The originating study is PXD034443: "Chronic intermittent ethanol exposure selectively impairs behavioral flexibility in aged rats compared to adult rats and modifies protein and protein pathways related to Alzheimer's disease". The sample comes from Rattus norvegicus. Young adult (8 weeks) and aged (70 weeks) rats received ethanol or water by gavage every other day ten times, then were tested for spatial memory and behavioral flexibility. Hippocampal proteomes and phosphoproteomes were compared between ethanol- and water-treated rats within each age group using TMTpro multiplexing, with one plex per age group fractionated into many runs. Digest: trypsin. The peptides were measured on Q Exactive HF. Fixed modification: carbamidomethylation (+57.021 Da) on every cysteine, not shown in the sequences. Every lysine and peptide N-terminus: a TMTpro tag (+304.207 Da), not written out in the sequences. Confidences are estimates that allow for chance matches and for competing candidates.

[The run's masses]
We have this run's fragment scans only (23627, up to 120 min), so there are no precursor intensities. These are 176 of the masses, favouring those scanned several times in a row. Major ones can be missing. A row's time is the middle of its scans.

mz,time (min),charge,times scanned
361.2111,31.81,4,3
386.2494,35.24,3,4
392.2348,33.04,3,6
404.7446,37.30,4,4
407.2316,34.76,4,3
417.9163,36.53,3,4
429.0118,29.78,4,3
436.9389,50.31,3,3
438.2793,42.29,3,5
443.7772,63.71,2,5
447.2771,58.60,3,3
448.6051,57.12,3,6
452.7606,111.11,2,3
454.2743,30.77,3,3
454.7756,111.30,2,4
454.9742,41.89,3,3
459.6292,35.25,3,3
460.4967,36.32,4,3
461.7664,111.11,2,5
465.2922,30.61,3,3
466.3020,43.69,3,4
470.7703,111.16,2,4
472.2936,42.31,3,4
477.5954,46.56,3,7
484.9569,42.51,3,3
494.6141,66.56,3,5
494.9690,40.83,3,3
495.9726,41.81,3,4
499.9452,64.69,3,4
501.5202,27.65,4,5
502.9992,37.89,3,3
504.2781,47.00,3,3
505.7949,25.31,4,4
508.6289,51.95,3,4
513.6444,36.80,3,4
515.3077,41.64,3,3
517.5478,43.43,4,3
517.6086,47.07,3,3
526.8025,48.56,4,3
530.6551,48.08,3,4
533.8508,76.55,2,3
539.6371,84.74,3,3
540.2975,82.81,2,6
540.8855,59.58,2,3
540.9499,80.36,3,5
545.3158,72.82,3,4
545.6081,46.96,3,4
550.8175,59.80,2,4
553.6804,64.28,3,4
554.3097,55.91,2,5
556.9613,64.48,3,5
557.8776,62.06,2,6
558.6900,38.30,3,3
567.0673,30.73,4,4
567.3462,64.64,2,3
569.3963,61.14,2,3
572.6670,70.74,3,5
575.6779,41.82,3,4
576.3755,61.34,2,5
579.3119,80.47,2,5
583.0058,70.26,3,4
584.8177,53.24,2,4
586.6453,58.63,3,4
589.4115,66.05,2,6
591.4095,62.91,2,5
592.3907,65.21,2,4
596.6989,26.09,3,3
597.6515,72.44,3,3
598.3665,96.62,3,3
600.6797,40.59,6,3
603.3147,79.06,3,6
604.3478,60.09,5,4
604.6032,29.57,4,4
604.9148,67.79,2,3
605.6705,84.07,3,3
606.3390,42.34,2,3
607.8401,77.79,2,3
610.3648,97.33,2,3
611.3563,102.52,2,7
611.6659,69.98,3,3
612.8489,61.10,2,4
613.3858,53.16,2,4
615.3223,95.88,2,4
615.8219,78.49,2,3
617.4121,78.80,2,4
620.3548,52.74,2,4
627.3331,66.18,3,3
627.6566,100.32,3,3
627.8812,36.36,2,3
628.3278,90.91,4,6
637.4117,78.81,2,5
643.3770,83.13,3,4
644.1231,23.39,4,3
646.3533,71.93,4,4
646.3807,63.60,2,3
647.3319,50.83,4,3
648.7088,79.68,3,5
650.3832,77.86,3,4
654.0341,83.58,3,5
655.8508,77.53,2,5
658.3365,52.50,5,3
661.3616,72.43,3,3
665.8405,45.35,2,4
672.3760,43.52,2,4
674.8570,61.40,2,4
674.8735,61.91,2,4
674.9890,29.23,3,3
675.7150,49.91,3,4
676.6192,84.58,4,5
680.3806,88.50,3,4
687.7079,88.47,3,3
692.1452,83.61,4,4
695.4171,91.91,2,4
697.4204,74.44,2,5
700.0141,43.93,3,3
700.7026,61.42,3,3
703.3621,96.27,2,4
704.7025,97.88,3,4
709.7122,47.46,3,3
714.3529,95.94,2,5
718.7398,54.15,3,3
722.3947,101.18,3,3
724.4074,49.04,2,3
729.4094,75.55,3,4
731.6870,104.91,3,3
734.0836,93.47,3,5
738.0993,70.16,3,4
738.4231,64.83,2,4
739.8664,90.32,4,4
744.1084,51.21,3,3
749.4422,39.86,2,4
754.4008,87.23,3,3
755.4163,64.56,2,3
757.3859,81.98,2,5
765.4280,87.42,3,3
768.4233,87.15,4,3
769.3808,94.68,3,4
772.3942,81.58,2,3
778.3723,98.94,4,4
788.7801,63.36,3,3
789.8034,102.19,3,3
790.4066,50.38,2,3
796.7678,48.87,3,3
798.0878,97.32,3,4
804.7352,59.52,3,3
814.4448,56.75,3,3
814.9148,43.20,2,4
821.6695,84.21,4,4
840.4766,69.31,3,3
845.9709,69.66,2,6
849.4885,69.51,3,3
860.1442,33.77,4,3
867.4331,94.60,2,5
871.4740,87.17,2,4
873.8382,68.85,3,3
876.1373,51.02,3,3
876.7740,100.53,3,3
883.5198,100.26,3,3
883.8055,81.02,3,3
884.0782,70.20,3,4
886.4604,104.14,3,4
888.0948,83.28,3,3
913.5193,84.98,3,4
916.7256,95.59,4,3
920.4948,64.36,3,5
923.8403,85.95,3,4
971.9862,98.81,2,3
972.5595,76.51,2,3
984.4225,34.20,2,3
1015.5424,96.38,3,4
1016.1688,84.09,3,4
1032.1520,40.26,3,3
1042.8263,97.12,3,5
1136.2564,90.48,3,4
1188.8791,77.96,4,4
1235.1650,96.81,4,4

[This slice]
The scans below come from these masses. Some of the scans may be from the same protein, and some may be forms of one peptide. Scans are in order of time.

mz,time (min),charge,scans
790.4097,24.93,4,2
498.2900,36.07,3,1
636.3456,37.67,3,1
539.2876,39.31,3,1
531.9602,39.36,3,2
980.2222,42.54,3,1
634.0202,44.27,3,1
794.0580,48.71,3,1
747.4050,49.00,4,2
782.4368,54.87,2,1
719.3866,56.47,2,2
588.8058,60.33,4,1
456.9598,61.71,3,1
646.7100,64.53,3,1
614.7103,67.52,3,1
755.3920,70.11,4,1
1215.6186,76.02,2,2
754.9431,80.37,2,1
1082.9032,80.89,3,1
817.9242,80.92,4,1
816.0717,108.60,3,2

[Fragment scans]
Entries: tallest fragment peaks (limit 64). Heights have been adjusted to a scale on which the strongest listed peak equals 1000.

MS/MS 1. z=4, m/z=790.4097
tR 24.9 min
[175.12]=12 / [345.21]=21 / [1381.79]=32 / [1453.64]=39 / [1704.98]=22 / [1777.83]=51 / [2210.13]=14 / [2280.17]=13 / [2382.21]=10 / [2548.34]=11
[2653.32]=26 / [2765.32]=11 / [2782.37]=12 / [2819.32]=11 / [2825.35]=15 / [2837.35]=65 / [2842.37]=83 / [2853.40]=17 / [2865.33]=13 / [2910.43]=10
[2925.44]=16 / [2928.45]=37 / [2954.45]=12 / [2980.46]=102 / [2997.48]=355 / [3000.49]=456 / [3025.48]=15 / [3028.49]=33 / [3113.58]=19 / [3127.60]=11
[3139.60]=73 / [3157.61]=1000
Interpreted peaks: 175.12 -> y1 | 1381.79 -> b8 | 1453.64 -> y15 | 1777.83 -> y18 | 2210.13 -> y19 | 2382.21 -> y21
First choice: AETGNTAKPARPPSESSSTASSSSSR
P(correct): 0.60

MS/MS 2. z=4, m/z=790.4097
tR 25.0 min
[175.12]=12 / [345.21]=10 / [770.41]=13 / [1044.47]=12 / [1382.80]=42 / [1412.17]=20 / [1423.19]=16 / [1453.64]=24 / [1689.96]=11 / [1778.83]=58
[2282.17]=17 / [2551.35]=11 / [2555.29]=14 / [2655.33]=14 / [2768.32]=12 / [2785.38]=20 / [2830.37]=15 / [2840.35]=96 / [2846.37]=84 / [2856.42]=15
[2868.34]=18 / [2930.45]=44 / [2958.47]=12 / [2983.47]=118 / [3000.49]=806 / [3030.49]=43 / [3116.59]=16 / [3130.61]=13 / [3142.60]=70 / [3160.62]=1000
Interpreted peaks: 175.12 -> y1 | 1453.64 -> y15
First choice: AETGNTAKPARPPSESSSTASSSSSR
P(correct): 0.60

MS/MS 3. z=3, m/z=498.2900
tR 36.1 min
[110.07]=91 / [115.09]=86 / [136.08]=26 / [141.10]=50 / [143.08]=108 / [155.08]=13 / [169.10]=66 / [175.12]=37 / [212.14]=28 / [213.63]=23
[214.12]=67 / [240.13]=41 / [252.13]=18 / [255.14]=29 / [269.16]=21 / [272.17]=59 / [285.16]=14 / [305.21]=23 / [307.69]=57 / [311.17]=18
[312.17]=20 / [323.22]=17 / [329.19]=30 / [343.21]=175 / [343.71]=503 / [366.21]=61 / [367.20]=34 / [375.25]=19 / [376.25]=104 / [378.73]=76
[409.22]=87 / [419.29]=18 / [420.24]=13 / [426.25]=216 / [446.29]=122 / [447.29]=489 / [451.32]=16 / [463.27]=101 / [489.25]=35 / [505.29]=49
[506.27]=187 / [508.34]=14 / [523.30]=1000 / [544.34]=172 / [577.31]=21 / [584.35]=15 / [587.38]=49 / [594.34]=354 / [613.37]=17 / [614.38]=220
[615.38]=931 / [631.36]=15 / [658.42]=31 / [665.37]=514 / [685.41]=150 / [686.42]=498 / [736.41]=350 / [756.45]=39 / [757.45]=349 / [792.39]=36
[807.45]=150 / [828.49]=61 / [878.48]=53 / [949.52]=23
Interpreted peaks: 115.09 -> internal AA-CO | 141.10 -> internal AP-CO | 143.08 -> internal AA | 155.08 -> internal PG | 169.10 -> internal AP | 175.12 -> y1 | 213.63 -> y4^2 | 214.12 -> internal AAA | 240.13 -> internal APA | 252.13 -> internal PPG | 255.14 -> y2-NH3 | 272.17 -> y2 | 285.16 -> internal AAAA | 305.21 -> cleaved tag | 311.17 -> internal APAA | 312.17 -> y3-NH3 | 329.19 -> y3 | 376.25 -> b1 | 409.22 -> y4-NH3 | 419.29 -> a2 | 426.25 -> y4 | 447.29 -> b2 | 506.27 -> y5-NH3 | 523.30 -> y5 | 544.34 -> b3 | 577.31 -> y6-NH3 | 587.38 -> a4 | 594.34 -> y6 | 615.38 -> b4 | 658.42 -> a5 | 665.37 -> y7 | 686.42 -> b5 | 736.41 -> y8 | 757.45 -> b6 | 807.45 -> y9 | 828.49 -> b7 | 878.48 -> y10 | 949.52 -> y11
First choice: AAPAAAAAAPPGPR
P(correct): 0.99

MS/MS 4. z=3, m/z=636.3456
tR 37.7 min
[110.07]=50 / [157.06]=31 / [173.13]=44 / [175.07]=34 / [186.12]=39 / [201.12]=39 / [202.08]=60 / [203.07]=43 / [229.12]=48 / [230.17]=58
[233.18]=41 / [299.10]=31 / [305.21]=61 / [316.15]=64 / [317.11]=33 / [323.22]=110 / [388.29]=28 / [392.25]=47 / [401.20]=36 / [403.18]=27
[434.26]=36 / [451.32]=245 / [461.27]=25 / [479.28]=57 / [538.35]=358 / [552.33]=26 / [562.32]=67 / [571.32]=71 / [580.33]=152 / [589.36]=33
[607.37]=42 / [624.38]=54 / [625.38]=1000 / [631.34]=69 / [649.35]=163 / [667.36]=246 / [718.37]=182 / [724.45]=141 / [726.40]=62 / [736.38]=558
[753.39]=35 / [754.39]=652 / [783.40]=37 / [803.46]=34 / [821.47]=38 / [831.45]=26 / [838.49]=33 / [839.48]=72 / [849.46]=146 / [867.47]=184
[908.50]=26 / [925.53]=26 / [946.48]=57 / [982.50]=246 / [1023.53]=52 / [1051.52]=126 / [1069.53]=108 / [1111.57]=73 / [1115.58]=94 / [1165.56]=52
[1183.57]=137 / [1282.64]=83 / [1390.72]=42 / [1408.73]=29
Interpreted peaks: 157.06 -> internal SS-H2O | 173.13 -> internal SI-CO | 175.07 -> internal SS | 201.12 -> internal SI | 202.08 -> internal SN | 203.07 -> internal DS | 229.12 -> internal ID | 299.10 -> internal DSN-H2O | 305.21 -> cleaved tag | 316.15 -> internal SID | 317.11 -> internal DSN | 392.25 -> b1 | 403.18 -> internal SSID | 451.32 -> y1 | 461.27 -> b2-H2O | 479.28 -> b2 | 538.35 -> y2 | 552.33 -> a3 | 562.32 -> b3-H2O | 580.33 -> b3 | 607.37 -> y3-H2O | 625.38 -> y3 | 649.35 -> b4-H2O | 667.36 -> b4 | 724.45 -> y4 | 726.40 -> a5 | 736.38 -> b5-H2O | 754.39 -> b5 | 821.47 -> y5-NH3 | 838.49 -> y5 | 839.48 -> a6 | 849.46 -> b6-H2O | 867.47 -> b6 | 908.50 -> y6-NH3 | 925.53 -> y6 | 982.50 -> b7 | 1023.53 -> y7-NH3 | 1051.52 -> b8-H2O | 1069.53 -> b8 | 1165.56 -> b9-H2O | 1183.57 -> b9 | 1282.64 -> b10
First choice: SSTSSIDSNVSSK
P(correct): 0.99

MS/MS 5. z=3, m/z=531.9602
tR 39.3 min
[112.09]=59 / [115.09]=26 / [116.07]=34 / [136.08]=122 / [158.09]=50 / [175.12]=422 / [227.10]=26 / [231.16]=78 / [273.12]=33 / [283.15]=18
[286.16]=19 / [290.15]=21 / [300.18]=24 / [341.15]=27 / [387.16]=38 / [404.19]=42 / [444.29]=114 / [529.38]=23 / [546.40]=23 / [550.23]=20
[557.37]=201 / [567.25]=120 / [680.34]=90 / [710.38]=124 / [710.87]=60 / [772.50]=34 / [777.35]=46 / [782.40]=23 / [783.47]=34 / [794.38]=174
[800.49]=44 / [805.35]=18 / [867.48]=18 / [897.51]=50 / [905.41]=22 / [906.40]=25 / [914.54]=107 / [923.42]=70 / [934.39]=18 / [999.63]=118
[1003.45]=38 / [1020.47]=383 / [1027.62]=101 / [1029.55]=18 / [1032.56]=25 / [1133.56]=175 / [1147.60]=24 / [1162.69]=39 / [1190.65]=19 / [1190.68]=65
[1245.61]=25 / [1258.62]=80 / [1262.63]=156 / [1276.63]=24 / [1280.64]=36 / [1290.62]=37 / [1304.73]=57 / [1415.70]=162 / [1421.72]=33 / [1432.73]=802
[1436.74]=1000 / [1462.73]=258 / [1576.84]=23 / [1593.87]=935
Interpreted peaks: 112.09 -> immonium R-NH3 | 136.08 -> immonium Y | 158.09 -> y1-NH3 | 175.12 -> y1 | 231.16 -> b1^2 | 273.12 -> y2-NH3 | 290.15 -> y2 | 341.15 -> internal PEN | 387.16 -> y3-NH3 | 404.19 -> y3 | 546.40 -> a2 | 550.23 -> y4-NH3 | 557.37 -> b2-NH3 | 567.25 -> y4 | 680.34 -> y5 | 710.38 -> b9^2 | 772.50 -> a4 | 777.35 -> y6-NH3 | 783.47 -> b4-NH3 | 794.38 -> y6 | 800.49 -> b4 | 897.51 -> b5-NH3 | 905.41 -> y7-H2O | 906.40 -> y7-NH3 | 914.54 -> b5 | 923.42 -> y7 | 999.63 -> a6 | 1003.45 -> y8-NH3 | 1020.47 -> y8 | 1027.62 -> b6 | 1133.56 -> y9 | 1162.69 -> a7 | 1190.68 -> b7 | 1304.73 -> b8 | 1593.87 -> precursor
First choice: RLPENLYNDR
P(correct): 0.99

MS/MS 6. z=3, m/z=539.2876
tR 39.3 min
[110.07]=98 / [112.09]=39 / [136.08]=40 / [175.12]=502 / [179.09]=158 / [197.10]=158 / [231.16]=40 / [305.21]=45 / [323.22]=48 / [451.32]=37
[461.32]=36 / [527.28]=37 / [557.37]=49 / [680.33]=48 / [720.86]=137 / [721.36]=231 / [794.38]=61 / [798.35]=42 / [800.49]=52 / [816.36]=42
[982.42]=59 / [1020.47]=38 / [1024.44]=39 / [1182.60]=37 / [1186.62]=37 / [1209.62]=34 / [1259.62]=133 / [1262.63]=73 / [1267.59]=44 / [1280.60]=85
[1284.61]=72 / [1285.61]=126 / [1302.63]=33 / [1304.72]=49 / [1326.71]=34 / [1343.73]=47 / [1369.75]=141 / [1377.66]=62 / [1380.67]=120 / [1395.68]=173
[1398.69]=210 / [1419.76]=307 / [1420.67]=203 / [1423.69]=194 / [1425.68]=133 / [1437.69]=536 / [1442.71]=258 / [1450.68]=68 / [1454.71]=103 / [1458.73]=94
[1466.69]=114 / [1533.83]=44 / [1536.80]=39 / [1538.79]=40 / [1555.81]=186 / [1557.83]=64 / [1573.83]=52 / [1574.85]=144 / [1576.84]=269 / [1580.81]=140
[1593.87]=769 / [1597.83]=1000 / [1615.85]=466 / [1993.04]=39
Interpreted peaks: -
First choice: no confident match

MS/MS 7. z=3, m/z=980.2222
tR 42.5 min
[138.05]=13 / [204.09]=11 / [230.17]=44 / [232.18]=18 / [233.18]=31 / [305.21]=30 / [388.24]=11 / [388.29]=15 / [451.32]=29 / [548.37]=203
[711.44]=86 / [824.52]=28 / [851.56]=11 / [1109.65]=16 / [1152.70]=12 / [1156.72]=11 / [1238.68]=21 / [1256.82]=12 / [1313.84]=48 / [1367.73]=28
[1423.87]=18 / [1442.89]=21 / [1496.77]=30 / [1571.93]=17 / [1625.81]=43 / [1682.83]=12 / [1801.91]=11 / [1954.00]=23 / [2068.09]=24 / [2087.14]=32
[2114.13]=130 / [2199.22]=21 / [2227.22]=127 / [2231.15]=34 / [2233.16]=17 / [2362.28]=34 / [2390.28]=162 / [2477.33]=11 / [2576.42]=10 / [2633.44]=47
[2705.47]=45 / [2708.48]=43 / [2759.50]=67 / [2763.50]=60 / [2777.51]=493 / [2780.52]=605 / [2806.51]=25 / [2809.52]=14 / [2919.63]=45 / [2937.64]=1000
Interpreted peaks: 305.21 -> cleaved tag | 451.32 -> y1 | 548.37 -> y2 | 711.44 -> y3 | 824.52 -> y4 | 851.56 -> b3 | 1109.65 -> b5 | 1238.68 -> b6 | 1256.82 -> y5 | 1313.84 -> y6 | 1367.73 -> b7 | 1442.89 -> y7 | 1496.77 -> b8 | 1571.93 -> y8 | 1625.81 -> b9 | 1682.83 -> b10
First choice: GGKEEEEEEGKIYPK
P(correct): 0.99

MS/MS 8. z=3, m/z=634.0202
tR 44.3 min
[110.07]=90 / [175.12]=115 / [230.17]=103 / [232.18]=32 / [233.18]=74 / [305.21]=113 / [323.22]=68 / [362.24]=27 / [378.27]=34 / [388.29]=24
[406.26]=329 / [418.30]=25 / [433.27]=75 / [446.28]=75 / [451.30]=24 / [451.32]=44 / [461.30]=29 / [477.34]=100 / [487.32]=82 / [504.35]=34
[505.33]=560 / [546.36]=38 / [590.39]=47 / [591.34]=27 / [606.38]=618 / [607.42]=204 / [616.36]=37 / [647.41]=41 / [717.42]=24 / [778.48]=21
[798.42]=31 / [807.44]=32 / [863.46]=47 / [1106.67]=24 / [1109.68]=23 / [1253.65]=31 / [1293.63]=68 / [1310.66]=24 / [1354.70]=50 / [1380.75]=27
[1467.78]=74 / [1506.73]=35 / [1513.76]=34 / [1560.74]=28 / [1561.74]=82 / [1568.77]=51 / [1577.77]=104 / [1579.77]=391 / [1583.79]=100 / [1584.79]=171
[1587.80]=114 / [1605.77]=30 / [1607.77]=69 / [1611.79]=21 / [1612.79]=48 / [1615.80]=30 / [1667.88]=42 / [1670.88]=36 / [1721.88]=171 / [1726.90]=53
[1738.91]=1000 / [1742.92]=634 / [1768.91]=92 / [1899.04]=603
Interpreted peaks: 175.12 -> y1 | 305.21 -> cleaved tag | 433.27 -> b1 | 546.36 -> b2 | 607.42 -> y2 | 647.41 -> b3 | 807.44 -> b4 | 1253.65 -> y7 | 1293.63 -> b8 | 1354.70 -> y8 | 1467.78 -> y9
First choice: QLTCLEEDKR
P(correct): 0.90

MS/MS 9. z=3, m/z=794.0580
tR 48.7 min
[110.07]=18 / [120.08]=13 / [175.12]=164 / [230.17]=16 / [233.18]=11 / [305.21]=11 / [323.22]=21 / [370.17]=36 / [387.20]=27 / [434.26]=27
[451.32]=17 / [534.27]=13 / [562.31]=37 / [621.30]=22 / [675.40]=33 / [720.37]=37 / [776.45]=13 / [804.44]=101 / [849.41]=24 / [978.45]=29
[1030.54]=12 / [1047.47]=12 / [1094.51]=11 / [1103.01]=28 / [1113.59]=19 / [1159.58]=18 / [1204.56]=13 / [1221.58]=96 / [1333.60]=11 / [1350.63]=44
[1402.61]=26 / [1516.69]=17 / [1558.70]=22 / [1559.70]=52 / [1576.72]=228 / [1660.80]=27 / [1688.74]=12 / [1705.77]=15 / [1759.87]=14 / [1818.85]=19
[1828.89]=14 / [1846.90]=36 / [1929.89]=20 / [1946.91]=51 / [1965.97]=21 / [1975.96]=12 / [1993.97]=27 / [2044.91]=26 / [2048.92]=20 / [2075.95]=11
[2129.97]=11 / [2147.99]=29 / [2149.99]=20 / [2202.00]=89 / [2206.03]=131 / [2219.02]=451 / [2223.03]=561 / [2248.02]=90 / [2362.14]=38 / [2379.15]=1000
Interpreted peaks: 120.08 -> immonium F | 175.12 -> y1 | 305.21 -> cleaved tag | 370.17 -> y3-NH3 | 387.20 -> y3 | 434.26 -> b1 | 534.27 -> y4 | 562.31 -> b2 | 621.30 -> y5 | 675.40 -> b3 | 720.37 -> y6 | 776.45 -> a4 | 804.44 -> b4 | 849.41 -> y7 | 978.45 -> y8 | 1030.54 -> b6 | 1094.51 -> b16-H2O^2 | 1159.58 -> b7 | 1204.56 -> y10-NH3 | 1221.58 -> y10 | 1333.60 -> y11-NH3 | 1350.63 -> y11 | 1559.70 -> y13-NH3 | 1576.72 -> y13 | 1660.80 -> b11 | 1688.74 -> y14-NH3 | 1705.77 -> y14 | 1759.87 -> b12 | 1818.85 -> y15 | 1828.89 -> b13-H2O | 1846.90 -> b13 | 1929.89 -> y16-NH3 | 1946.91 -> y16 | 1965.97 -> a14 | 1975.96 -> b14-H2O | 1993.97 -> b14 | 2206.03 -> b16
First choice: EQLEPEESREEVSFPDR
P(correct): 0.99

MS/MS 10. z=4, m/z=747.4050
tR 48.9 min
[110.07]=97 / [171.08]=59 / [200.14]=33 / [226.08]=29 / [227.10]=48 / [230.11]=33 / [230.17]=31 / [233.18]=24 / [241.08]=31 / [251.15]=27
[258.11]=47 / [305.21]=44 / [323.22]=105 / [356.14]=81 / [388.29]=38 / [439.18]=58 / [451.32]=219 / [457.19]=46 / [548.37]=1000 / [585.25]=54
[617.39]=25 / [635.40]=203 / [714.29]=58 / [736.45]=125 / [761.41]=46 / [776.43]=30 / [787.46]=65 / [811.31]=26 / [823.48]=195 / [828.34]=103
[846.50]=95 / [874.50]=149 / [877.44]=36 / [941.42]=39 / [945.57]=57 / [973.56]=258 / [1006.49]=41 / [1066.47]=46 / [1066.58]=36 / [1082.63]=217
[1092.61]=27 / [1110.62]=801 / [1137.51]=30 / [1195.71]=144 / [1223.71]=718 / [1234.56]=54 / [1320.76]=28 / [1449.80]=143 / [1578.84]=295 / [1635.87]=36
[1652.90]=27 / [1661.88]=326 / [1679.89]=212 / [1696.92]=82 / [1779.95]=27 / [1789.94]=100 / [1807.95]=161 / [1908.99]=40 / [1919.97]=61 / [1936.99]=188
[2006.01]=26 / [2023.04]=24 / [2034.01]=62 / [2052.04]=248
Interpreted peaks: -
First choice: unidentified

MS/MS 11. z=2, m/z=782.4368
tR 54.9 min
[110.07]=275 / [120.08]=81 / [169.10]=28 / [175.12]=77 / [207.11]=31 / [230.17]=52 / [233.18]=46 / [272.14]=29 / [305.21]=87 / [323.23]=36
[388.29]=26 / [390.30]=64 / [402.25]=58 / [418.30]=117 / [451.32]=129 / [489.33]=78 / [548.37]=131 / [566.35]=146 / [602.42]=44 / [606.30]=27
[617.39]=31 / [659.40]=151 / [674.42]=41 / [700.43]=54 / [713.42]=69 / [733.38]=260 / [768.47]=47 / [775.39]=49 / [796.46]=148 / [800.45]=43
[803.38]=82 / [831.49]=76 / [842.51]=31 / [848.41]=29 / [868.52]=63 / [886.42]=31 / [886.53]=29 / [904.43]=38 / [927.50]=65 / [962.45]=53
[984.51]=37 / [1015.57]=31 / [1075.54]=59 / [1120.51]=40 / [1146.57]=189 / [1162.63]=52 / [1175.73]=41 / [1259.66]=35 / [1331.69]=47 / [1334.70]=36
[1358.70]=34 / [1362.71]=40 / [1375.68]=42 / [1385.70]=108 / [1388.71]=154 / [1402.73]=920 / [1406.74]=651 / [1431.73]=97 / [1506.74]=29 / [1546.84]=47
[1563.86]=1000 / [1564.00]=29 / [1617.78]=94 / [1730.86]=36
Interpreted peaks: 175.12 -> y1 | 272.14 -> y2-NH3 | 305.21 -> cleaved tag | 390.30 -> a1 | 402.25 -> y3 | 418.30 -> b1 | 489.33 -> b2 | 602.42 -> b3 | 733.38 -> y6 | 831.49 -> b5 | 848.41 -> y7 | 962.45 -> y8 | 1015.57 -> b7-H2O | 1075.54 -> y9 | 1146.57 -> y10 | 1162.63 -> b8 | 1563.86 -> precursor
First choice: IALNDTTEINR
P(correct): 0.99

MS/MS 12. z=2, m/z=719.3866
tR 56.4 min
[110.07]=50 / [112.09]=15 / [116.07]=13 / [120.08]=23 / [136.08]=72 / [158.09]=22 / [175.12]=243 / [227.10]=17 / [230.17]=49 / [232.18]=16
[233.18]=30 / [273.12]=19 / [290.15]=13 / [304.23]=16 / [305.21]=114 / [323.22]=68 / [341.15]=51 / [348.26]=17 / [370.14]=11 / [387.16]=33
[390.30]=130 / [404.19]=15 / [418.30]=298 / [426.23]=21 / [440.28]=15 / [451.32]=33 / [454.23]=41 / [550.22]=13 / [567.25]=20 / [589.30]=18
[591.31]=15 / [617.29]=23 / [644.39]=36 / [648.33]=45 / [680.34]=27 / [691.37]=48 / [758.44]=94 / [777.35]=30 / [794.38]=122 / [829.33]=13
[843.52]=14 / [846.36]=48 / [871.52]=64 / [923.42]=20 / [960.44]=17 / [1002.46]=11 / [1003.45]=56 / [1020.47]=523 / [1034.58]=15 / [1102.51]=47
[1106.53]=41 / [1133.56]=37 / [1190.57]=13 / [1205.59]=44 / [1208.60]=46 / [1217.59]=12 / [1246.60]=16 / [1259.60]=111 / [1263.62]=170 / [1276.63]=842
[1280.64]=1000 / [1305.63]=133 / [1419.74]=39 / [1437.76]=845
Relative to scan 5, the neutral mass is about 156.10 Da lighter. Recurring here: scan 5's y1, y2, y3, y4, y5, y6, y7 and y8. Moved by the same mass: that scan's b4 to 644.39 (b3 here), b5 to 758.44 (b4 here), b6 to 871.52 (b5 here), b7 to 1034.58 (b6 here).
Interpreted peaks: 112.09 -> immonium R-NH3 | 136.08 -> immonium Y | 158.09 -> y1-NH3 | 175.12 -> y1 | 273.12 -> y2-NH3 | 290.15 -> y2 | 305.21 -> cleaved tag | 341.15 -> internal PEN | 387.16 -> y3-NH3 | 390.30 -> a1 | 404.19 -> y3 | 418.30 -> b1 | 454.23 -> internal PENL | 550.22 -> y4-NH3 | 567.25 -> y4 | 617.29 -> internal PENLY | 644.39 -> b3 | 680.34 -> y5 | 758.44 -> b4 | 777.35 -> y6-NH3 | 794.38 -> y6 | 843.52 -> a5 | 871.52 -> b5 | 923.42 -> y7 | 1002.46 -> y8-H2O | 1003.45 -> y8-NH3 | 1020.47 -> y8 | 1034.58 -> b6 | 1437.76 -> precursor
First choice: LPENLYNDR
P(correct): 0.99

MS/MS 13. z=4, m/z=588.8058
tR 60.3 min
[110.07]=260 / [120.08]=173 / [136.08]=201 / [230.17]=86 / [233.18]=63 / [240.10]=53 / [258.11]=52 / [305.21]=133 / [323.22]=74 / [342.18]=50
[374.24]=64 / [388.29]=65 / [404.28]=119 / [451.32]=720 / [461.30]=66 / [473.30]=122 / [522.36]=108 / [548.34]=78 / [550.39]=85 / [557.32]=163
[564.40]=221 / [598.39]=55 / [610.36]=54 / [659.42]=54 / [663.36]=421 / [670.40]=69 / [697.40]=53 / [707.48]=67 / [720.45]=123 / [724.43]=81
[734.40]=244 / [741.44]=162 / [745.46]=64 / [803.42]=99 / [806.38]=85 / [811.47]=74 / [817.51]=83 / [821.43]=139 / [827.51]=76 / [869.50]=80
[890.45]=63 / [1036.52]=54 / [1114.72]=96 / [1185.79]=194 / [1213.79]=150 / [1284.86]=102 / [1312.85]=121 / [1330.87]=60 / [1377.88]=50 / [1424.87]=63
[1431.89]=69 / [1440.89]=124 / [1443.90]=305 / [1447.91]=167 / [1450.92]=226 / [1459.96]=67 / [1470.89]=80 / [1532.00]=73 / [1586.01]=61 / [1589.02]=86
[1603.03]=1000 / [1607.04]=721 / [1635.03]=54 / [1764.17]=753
Interpreted peaks: 120.08 -> immonium F | 305.21 -> cleaved tag | 404.28 -> b1 | 451.32 -> y1 | 461.30 -> b2 | 548.34 -> b3 | 564.40 -> y2 | 663.36 -> b4 | 724.43 -> y3 | 734.40 -> b5 | 803.42 -> b6-H2O | 811.47 -> y4 | 821.43 -> b6 | 890.45 -> b7-H2O | 1036.52 -> b8
First choice: VGSDASSQQEFTSCLK
P(correct): 0.99

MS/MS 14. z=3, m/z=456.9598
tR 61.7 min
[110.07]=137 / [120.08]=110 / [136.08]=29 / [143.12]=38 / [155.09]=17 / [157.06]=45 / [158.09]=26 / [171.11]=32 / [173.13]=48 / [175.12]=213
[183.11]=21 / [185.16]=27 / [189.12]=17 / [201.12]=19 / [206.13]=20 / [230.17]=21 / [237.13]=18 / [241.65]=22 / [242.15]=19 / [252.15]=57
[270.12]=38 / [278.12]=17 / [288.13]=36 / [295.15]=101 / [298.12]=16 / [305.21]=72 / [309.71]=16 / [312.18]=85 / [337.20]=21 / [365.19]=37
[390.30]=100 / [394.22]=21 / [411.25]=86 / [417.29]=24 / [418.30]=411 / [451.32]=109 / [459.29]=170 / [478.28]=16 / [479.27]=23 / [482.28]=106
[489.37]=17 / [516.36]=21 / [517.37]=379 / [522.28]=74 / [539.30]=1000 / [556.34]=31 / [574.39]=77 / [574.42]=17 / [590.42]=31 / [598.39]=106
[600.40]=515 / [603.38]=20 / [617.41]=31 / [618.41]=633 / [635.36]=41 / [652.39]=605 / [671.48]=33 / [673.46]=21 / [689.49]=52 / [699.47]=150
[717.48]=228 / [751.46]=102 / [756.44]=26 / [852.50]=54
Interpreted peaks: 110.07 -> immonium H | 143.12 -> internal LG-CO | 158.09 -> y1-NH3 | 171.11 -> internal LG | 173.13 -> internal VT-CO | 175.12 -> y1 | 183.11 -> internal VT-H2O | 201.12 -> internal VT | 206.13 -> y3^2 | 237.13 -> internal VH | 241.65 -> y4^2 | 242.15 -> internal LGA | 295.15 -> y2-NH3 | 305.21 -> cleaved tag | 312.18 -> y2 | 365.19 -> internal GAVH | 390.30 -> a1 | 394.22 -> y3-NH3 | 411.25 -> y3 | 418.30 -> b1 | 482.28 -> y4 | 489.37 -> a2 | 517.37 -> b2 | 522.28 -> y5-NH3 | 539.30 -> y5 | 590.42 -> a3 | 600.40 -> b3-H2O | 618.41 -> b3 | 635.36 -> y6-NH3 | 652.39 -> y6 | 689.49 -> a4 | 699.47 -> b4-H2O | 717.48 -> b4 | 751.46 -> y7 | 852.50 -> y8
First choice: IVTVLGAVHR
P(correct): 0.99

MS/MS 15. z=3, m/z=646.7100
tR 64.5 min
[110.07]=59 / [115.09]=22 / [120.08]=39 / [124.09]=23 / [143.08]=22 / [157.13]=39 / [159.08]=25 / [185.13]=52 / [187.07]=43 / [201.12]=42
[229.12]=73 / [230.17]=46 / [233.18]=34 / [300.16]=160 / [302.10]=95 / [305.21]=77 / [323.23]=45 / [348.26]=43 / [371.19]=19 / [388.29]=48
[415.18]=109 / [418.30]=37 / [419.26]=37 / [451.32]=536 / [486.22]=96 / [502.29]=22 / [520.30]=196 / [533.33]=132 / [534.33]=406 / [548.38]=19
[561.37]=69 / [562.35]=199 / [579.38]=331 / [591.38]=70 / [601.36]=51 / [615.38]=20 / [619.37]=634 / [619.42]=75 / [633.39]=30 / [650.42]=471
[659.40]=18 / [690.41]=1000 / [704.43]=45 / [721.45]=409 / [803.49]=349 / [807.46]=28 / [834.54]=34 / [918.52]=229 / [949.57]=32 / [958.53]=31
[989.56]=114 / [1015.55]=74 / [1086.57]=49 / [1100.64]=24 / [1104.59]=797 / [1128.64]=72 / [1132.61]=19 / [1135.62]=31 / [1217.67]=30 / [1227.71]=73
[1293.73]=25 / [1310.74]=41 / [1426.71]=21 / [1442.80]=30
Interpreted peaks: 115.09 -> internal AA-CO | 143.08 -> internal AA | 157.13 -> internal AL-CO | 159.08 -> internal DA-CO | 185.13 -> internal AL | 187.07 -> internal DA | 201.12 -> internal TV | 229.12 -> internal LD | 300.16 -> internal ALD | 302.10 -> internal DAD | 305.21 -> cleaved tag | 371.19 -> internal ALDA | 415.18 -> internal LDAD | 419.26 -> b1 | 451.32 -> y1 | 502.29 -> b2-H2O | 520.30 -> b2 | 561.37 -> y2-H2O | 562.35 -> y2-NH3 | 579.38 -> y2 | 591.38 -> a3 | 601.36 -> b3-H2O | 619.37 -> b3 | 633.39 -> y3-NH3 | 650.42 -> y3 | 690.41 -> b4 | 704.43 -> y4-NH3 | 721.45 -> y4 | 803.49 -> b5 | 834.54 -> y5 | 918.52 -> b6 | 949.57 -> y6 | 989.56 -> b7 | 1086.57 -> b8-H2O | 1104.59 -> b8 | 1135.62 -> y8 | 1217.67 -> b9
First choice: NTVALDADIAAQK
P(correct): 0.99

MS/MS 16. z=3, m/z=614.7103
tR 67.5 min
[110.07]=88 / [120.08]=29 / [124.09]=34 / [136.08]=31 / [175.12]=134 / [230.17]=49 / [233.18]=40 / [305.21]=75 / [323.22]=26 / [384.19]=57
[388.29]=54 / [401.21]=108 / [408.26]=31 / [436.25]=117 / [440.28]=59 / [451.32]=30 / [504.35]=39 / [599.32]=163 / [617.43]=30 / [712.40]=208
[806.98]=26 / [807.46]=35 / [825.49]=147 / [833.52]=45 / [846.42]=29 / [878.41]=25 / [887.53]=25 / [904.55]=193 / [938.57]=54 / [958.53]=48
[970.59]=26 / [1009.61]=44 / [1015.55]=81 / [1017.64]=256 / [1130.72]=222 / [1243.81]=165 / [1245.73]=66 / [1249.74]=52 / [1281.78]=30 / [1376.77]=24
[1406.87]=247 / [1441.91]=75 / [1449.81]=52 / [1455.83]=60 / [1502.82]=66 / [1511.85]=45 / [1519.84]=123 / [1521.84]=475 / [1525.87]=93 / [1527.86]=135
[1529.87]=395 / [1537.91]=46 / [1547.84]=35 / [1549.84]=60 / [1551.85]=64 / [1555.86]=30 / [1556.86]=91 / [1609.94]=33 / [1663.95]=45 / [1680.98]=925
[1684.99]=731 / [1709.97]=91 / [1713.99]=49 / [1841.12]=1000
Interpreted peaks: 136.08 -> immonium Y | 175.12 -> y1 | 305.21 -> cleaved tag | 384.19 -> y3-NH3 | 401.21 -> y3 | 408.26 -> a1 | 436.25 -> b1 | 599.32 -> b2 | 617.43 -> internal IAK | 712.40 -> b3 | 825.49 -> b4 | 833.52 -> y4 | 887.53 -> y5-NH3 | 904.55 -> y5 | 938.57 -> b5 | 1009.61 -> b6 | 1017.64 -> y6 | 1130.72 -> y7 | 1243.81 -> y8 | 1406.87 -> y9 | 1441.91 -> b7
First choice: MYIIIAKPER
P(correct): 0.99

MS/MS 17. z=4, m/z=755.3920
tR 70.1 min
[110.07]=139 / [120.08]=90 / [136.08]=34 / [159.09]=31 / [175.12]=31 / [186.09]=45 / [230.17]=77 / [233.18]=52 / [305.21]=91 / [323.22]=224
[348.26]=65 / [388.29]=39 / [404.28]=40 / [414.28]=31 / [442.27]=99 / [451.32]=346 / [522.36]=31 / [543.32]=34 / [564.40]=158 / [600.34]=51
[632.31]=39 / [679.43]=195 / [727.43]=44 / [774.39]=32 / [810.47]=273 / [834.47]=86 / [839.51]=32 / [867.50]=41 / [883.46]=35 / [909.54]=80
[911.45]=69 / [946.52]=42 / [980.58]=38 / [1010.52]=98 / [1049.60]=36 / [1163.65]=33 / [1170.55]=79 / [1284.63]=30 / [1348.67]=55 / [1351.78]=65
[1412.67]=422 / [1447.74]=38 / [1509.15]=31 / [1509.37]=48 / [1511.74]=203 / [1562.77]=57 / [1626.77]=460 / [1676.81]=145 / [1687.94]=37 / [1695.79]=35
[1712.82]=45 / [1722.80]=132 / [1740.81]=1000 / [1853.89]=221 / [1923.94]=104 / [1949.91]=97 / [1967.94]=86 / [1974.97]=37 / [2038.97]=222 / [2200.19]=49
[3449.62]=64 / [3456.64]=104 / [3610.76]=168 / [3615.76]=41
Interpreted peaks: 110.07 -> immonium H | 186.09 -> internal NA | 305.21 -> cleaved tag | 348.26 -> a1 | 451.32 -> y1 | 564.40 -> y2 | 679.43 -> y3 | 774.39 -> b5 | 810.47 -> y4 | 883.46 -> a6 | 909.54 -> y5 | 911.45 -> b6 | 946.52 -> b7-CH4SO | 980.58 -> y6 | 1010.52 -> b7 | 1170.55 -> b8 | 1348.67 -> b10-CH4SO | 1412.67 -> b10 | 1447.74 -> b11-CH4SO | 1511.74 -> b11 | 1562.77 -> b12-CH4SO | 1626.77 -> b12 | 1676.81 -> b13-CH4SO | 1712.82 -> a13 | 1722.80 -> b13-H2O | 1740.81 -> b13 | 1853.89 -> b14 | 1967.94 -> b15 | 1974.97 -> b16-CH4SO | 2038.97 -> b16
First choice: AGGM[Oxidation]HHVCIEVDNINAAVMDLK
P(correct): 0.99

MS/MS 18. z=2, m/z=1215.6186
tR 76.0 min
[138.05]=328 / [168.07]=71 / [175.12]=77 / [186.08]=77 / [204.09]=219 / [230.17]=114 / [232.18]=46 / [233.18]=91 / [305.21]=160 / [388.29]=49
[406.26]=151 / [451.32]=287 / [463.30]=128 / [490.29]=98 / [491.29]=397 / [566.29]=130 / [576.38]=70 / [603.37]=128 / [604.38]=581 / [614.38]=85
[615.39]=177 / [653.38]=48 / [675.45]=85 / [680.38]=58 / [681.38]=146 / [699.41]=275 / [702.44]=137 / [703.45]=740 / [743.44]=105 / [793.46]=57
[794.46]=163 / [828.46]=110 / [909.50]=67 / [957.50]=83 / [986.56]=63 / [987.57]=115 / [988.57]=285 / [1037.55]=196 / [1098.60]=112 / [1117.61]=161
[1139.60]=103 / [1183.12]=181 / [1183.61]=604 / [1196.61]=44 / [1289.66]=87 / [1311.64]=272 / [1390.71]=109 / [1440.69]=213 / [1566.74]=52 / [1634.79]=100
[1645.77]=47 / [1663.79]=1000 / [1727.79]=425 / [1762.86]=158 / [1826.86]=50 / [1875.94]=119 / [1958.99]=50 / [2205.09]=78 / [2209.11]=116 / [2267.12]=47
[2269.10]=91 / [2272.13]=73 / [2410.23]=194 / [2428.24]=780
Interpreted peaks: 175.12 -> y1 | 305.21 -> cleaved tag | 463.30 -> a1 | 491.29 -> b1 | 576.38 -> a2 | 604.38 -> b2 | 675.45 -> a3 | 699.41 -> y7 | 703.45 -> b3 | 828.46 -> y8 | 957.50 -> y9 | 1566.74 -> y16-CH4SO | 1663.79 -> y17-CH4SO | 1727.79 -> y17 | 1762.86 -> y18-CH4SO | 1826.86 -> y18 | 1875.94 -> y19-CH4SO
First choice: WIVPGGGM[Oxidation]EPEEEPSVAAVR
P(correct): 0.85

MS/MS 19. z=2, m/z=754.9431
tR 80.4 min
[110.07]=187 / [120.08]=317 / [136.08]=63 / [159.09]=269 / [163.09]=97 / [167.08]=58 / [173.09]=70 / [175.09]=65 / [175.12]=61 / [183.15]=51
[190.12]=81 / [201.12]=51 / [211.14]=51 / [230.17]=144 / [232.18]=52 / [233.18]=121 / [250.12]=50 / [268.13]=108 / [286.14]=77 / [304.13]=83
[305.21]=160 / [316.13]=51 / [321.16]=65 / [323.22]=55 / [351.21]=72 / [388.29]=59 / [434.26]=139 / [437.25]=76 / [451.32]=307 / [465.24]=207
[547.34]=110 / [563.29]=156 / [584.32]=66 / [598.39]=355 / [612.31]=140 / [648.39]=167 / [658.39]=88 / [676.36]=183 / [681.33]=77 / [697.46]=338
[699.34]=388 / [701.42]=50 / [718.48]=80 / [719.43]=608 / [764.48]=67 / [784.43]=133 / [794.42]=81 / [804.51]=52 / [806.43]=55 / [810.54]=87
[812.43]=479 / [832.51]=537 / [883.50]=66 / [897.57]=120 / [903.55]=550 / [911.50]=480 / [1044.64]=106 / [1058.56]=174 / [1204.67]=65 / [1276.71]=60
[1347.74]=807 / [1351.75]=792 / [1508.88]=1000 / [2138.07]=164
Interpreted peaks: 120.08 -> immonium F | 305.21 -> cleaved tag | 437.25 -> a1 | 451.32 -> y1 | 465.24 -> b1 | 584.32 -> a2 | 598.39 -> y2 | 612.31 -> b2 | 681.33 -> b3-H2O | 697.46 -> y3 | 699.34 -> b3 | 784.43 -> a4 | 794.42 -> b4-H2O | 810.54 -> y4 | 812.43 -> b4 | 883.50 -> a5 | 897.57 -> y5 | 911.50 -> b5 | 1044.64 -> y6 | 1058.56 -> b6 | 1508.88 -> precursor
First choice: CFSIVFK
P(correct): 0.99

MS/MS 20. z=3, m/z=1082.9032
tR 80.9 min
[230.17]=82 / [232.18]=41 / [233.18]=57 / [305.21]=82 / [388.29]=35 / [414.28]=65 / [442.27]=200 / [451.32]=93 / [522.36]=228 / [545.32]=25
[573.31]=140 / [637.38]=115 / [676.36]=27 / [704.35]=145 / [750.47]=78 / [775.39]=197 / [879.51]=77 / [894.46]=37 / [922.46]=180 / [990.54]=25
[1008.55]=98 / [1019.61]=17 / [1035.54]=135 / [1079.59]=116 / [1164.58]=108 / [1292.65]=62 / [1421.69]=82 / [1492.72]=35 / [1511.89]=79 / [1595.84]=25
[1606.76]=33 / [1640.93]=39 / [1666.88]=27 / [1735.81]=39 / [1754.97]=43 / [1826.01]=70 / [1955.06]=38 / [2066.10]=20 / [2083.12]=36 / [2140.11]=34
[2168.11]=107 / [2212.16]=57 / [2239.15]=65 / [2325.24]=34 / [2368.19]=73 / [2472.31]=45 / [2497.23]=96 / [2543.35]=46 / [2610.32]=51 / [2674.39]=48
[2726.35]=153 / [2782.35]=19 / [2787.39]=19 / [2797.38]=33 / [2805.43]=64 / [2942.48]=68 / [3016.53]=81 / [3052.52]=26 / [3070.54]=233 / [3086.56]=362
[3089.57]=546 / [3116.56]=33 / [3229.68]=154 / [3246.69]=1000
Interpreted peaks: 305.21 -> cleaved tag | 414.28 -> a1 | 442.27 -> b1 | 451.32 -> y1 | 522.36 -> y2 | 545.32 -> a2 | 573.31 -> b2 | 637.38 -> y3 | 676.36 -> a3 | 704.35 -> b3 | 750.47 -> y4 | 775.39 -> b4 | 879.51 -> y5 | 894.46 -> a5 | 922.46 -> b5 | 990.54 -> y6-H2O | 1008.55 -> y6 | 1035.54 -> b6 | 1079.59 -> y7 | 1164.58 -> b7 | 1292.65 -> b8 | 1421.69 -> b9 | 1492.72 -> b10 | 1511.89 -> y8 | 1606.76 -> b11 | 1640.93 -> y9 | 1735.81 -> b12 | 1754.97 -> y10 | 1826.01 -> y11 | 1955.06 -> y12 | 2066.10 -> y13-NH3 | 2083.12 -> y13 | 2140.11 -> a13 | 2168.11 -> b13 | 2212.16 -> y14 | 2239.15 -> b14 | 2325.24 -> y15 | 2368.19 -> b15 | 2472.31 -> y16 | 2497.23 -> b16 | 2543.35 -> y17 | 2610.32 -> b17 | 2674.39 -> y18 | 2805.43 -> y19 | 3246.69 -> precursor
First choice: HMMAFIEQEANEKAEEIDAK
P(correct): 0.99

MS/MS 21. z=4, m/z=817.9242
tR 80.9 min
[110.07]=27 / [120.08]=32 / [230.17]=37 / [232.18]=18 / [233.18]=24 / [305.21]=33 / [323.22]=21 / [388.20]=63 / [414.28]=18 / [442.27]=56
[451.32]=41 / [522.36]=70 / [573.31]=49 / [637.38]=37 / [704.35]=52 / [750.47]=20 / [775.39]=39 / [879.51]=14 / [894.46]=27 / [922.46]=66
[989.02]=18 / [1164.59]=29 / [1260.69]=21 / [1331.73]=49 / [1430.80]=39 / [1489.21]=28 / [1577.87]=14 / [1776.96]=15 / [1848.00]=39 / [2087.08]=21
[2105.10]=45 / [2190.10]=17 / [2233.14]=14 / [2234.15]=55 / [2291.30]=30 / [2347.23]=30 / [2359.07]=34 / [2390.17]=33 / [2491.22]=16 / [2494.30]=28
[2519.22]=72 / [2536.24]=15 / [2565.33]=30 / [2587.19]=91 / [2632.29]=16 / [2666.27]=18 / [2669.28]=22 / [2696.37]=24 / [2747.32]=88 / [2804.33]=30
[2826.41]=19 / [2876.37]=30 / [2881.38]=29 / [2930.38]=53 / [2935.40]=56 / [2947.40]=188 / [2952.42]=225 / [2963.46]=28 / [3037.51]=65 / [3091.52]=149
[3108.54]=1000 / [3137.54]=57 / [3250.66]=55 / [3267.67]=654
Interpreted peaks: -
First choice: none found

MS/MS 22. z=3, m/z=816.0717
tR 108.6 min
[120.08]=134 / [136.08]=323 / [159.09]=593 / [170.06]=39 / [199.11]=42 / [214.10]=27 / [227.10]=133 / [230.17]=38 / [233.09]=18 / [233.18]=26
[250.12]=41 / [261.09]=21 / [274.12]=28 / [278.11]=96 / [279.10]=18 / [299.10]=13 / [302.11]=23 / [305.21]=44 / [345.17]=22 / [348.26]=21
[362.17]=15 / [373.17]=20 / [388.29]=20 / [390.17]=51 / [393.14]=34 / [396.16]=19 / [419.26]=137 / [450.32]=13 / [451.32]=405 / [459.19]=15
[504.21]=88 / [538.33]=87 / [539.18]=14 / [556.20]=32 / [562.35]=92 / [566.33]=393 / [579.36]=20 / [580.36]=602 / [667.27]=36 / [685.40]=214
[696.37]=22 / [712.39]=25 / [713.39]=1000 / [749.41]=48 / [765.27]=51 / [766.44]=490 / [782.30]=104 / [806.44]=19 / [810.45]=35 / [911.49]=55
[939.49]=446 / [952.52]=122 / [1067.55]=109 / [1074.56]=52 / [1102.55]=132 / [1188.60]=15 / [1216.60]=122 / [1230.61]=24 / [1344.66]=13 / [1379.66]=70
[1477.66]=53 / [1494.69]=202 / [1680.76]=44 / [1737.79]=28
Interpreted peaks: 120.08 -> immonium F | 136.08 -> immonium Y | 159.09 -> immonium W | 199.11 -> internal PE-CO | 227.10 -> internal PE | 250.12 -> internal YN-CO | 274.12 -> internal DW-CO | 278.11 -> internal YN | 279.10 -> internal YD | 302.11 -> internal DW | 305.21 -> cleaved tag | 345.17 -> internal WW-CO | 373.17 -> internal WW | 390.17 -> internal PEY | 393.14 -> internal NYD | 419.26 -> b1 | 451.32 -> y1 | 504.21 -> internal PEYN | 538.33 -> a2 | 556.20 -> internal YNYD | 562.35 -> y2-H2O | 566.33 -> b2 | 580.36 -> y2 | 667.27 -> internal PEYNY | 685.40 -> a3 | 696.37 -> b3-NH3 | 713.39 -> b3 | 749.41 -> y3-NH3 | 766.44 -> y3 | 782.30 -> internal PEYNYD | 810.45 -> b4 | 911.49 -> a5 | 939.49 -> b5 | 952.52 -> y4 | 1067.55 -> y5 | 1074.56 -> a6 | 1102.55 -> b6 | 1188.60 -> a7 | 1216.60 -> b7 | 1230.61 -> y6 | 1344.66 -> y7 | 1379.66 -> b8 | 1477.66 -> b9-NH3 | 1494.69 -> b9 | 1680.76 -> b10
First choice: NFFPEYNYDWWEK
P(correct): 0.99

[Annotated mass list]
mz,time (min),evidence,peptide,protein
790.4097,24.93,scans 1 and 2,AETGNTAKPARPPSESSSTASSSSSR (uncertain),"Nav3, if the peptide is right"
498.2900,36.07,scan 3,AAPAAAAAAPPGPR,Dlat
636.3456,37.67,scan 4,SSTSSIDSNVSSK,Nav3
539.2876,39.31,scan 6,unknown,-
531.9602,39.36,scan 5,RLPENLYNDR,Uqcrb
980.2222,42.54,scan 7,GGKEEEEEEGKIYPK,Chgb
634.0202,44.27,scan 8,QLTCLEEDKR,Cacna1c
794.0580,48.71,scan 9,EQLEPEESREEVSFPDR,Chgb
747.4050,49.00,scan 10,unknown,-
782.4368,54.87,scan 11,IALNDTTEINR,Cacna1c
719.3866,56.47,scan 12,LPENLYNDR,Uqcrb
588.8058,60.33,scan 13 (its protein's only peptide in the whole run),VGSDASSQQEFTSCLK,Pex19 (rests on one peptide)
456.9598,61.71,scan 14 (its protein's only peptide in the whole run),IVTVLGAVHR,Pafah2 (rests on one peptide)
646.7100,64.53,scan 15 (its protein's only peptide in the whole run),NTVALDADIAAQK,Vldlr (rests on one peptide)
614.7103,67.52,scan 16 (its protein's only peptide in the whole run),MYIIIAKPER,Grm1 (or a close relative) (rests on one peptide)
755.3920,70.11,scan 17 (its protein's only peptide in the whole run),AGGM[Oxidation]HHVCIEVDNINAAVMDLK,Mcee (rests on one peptide)
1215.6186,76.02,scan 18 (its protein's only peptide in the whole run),WIVPGGGM[Oxidation]EPEEEPSVAAVR,Nudt3 (rests on one peptide)
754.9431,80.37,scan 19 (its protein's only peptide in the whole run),CFSIVFK,Plcd1 (rests on one peptide)
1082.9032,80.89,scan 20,HMMAFIEQEANEKAEEIDAK,Atp6v1e1
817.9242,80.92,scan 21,unknown,-
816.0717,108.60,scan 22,NFFPEYNYDWWEK,Chgb

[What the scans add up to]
- Scans 5 and 12: 2 peptides of Cytochrome b-c1 complex subunit 7 (Uqcrb, K3W4V0). These scans cover residues 50-59 of its 111 residues.
- Scans 7, 9 and 22: 3 peptides of Secretogranin-1 (Chgb, O35314). These scans cover residues 159-173, 483-499 and 558-570 of its 675 residues.
- Scans 8 and 11: 2 peptides of Voltage-dependent L-type calcium channel subunit alpha-1C (Cacna1c, P22002). These scans cover residues 1414-1424 and 1897-1906 of its 2169 residues.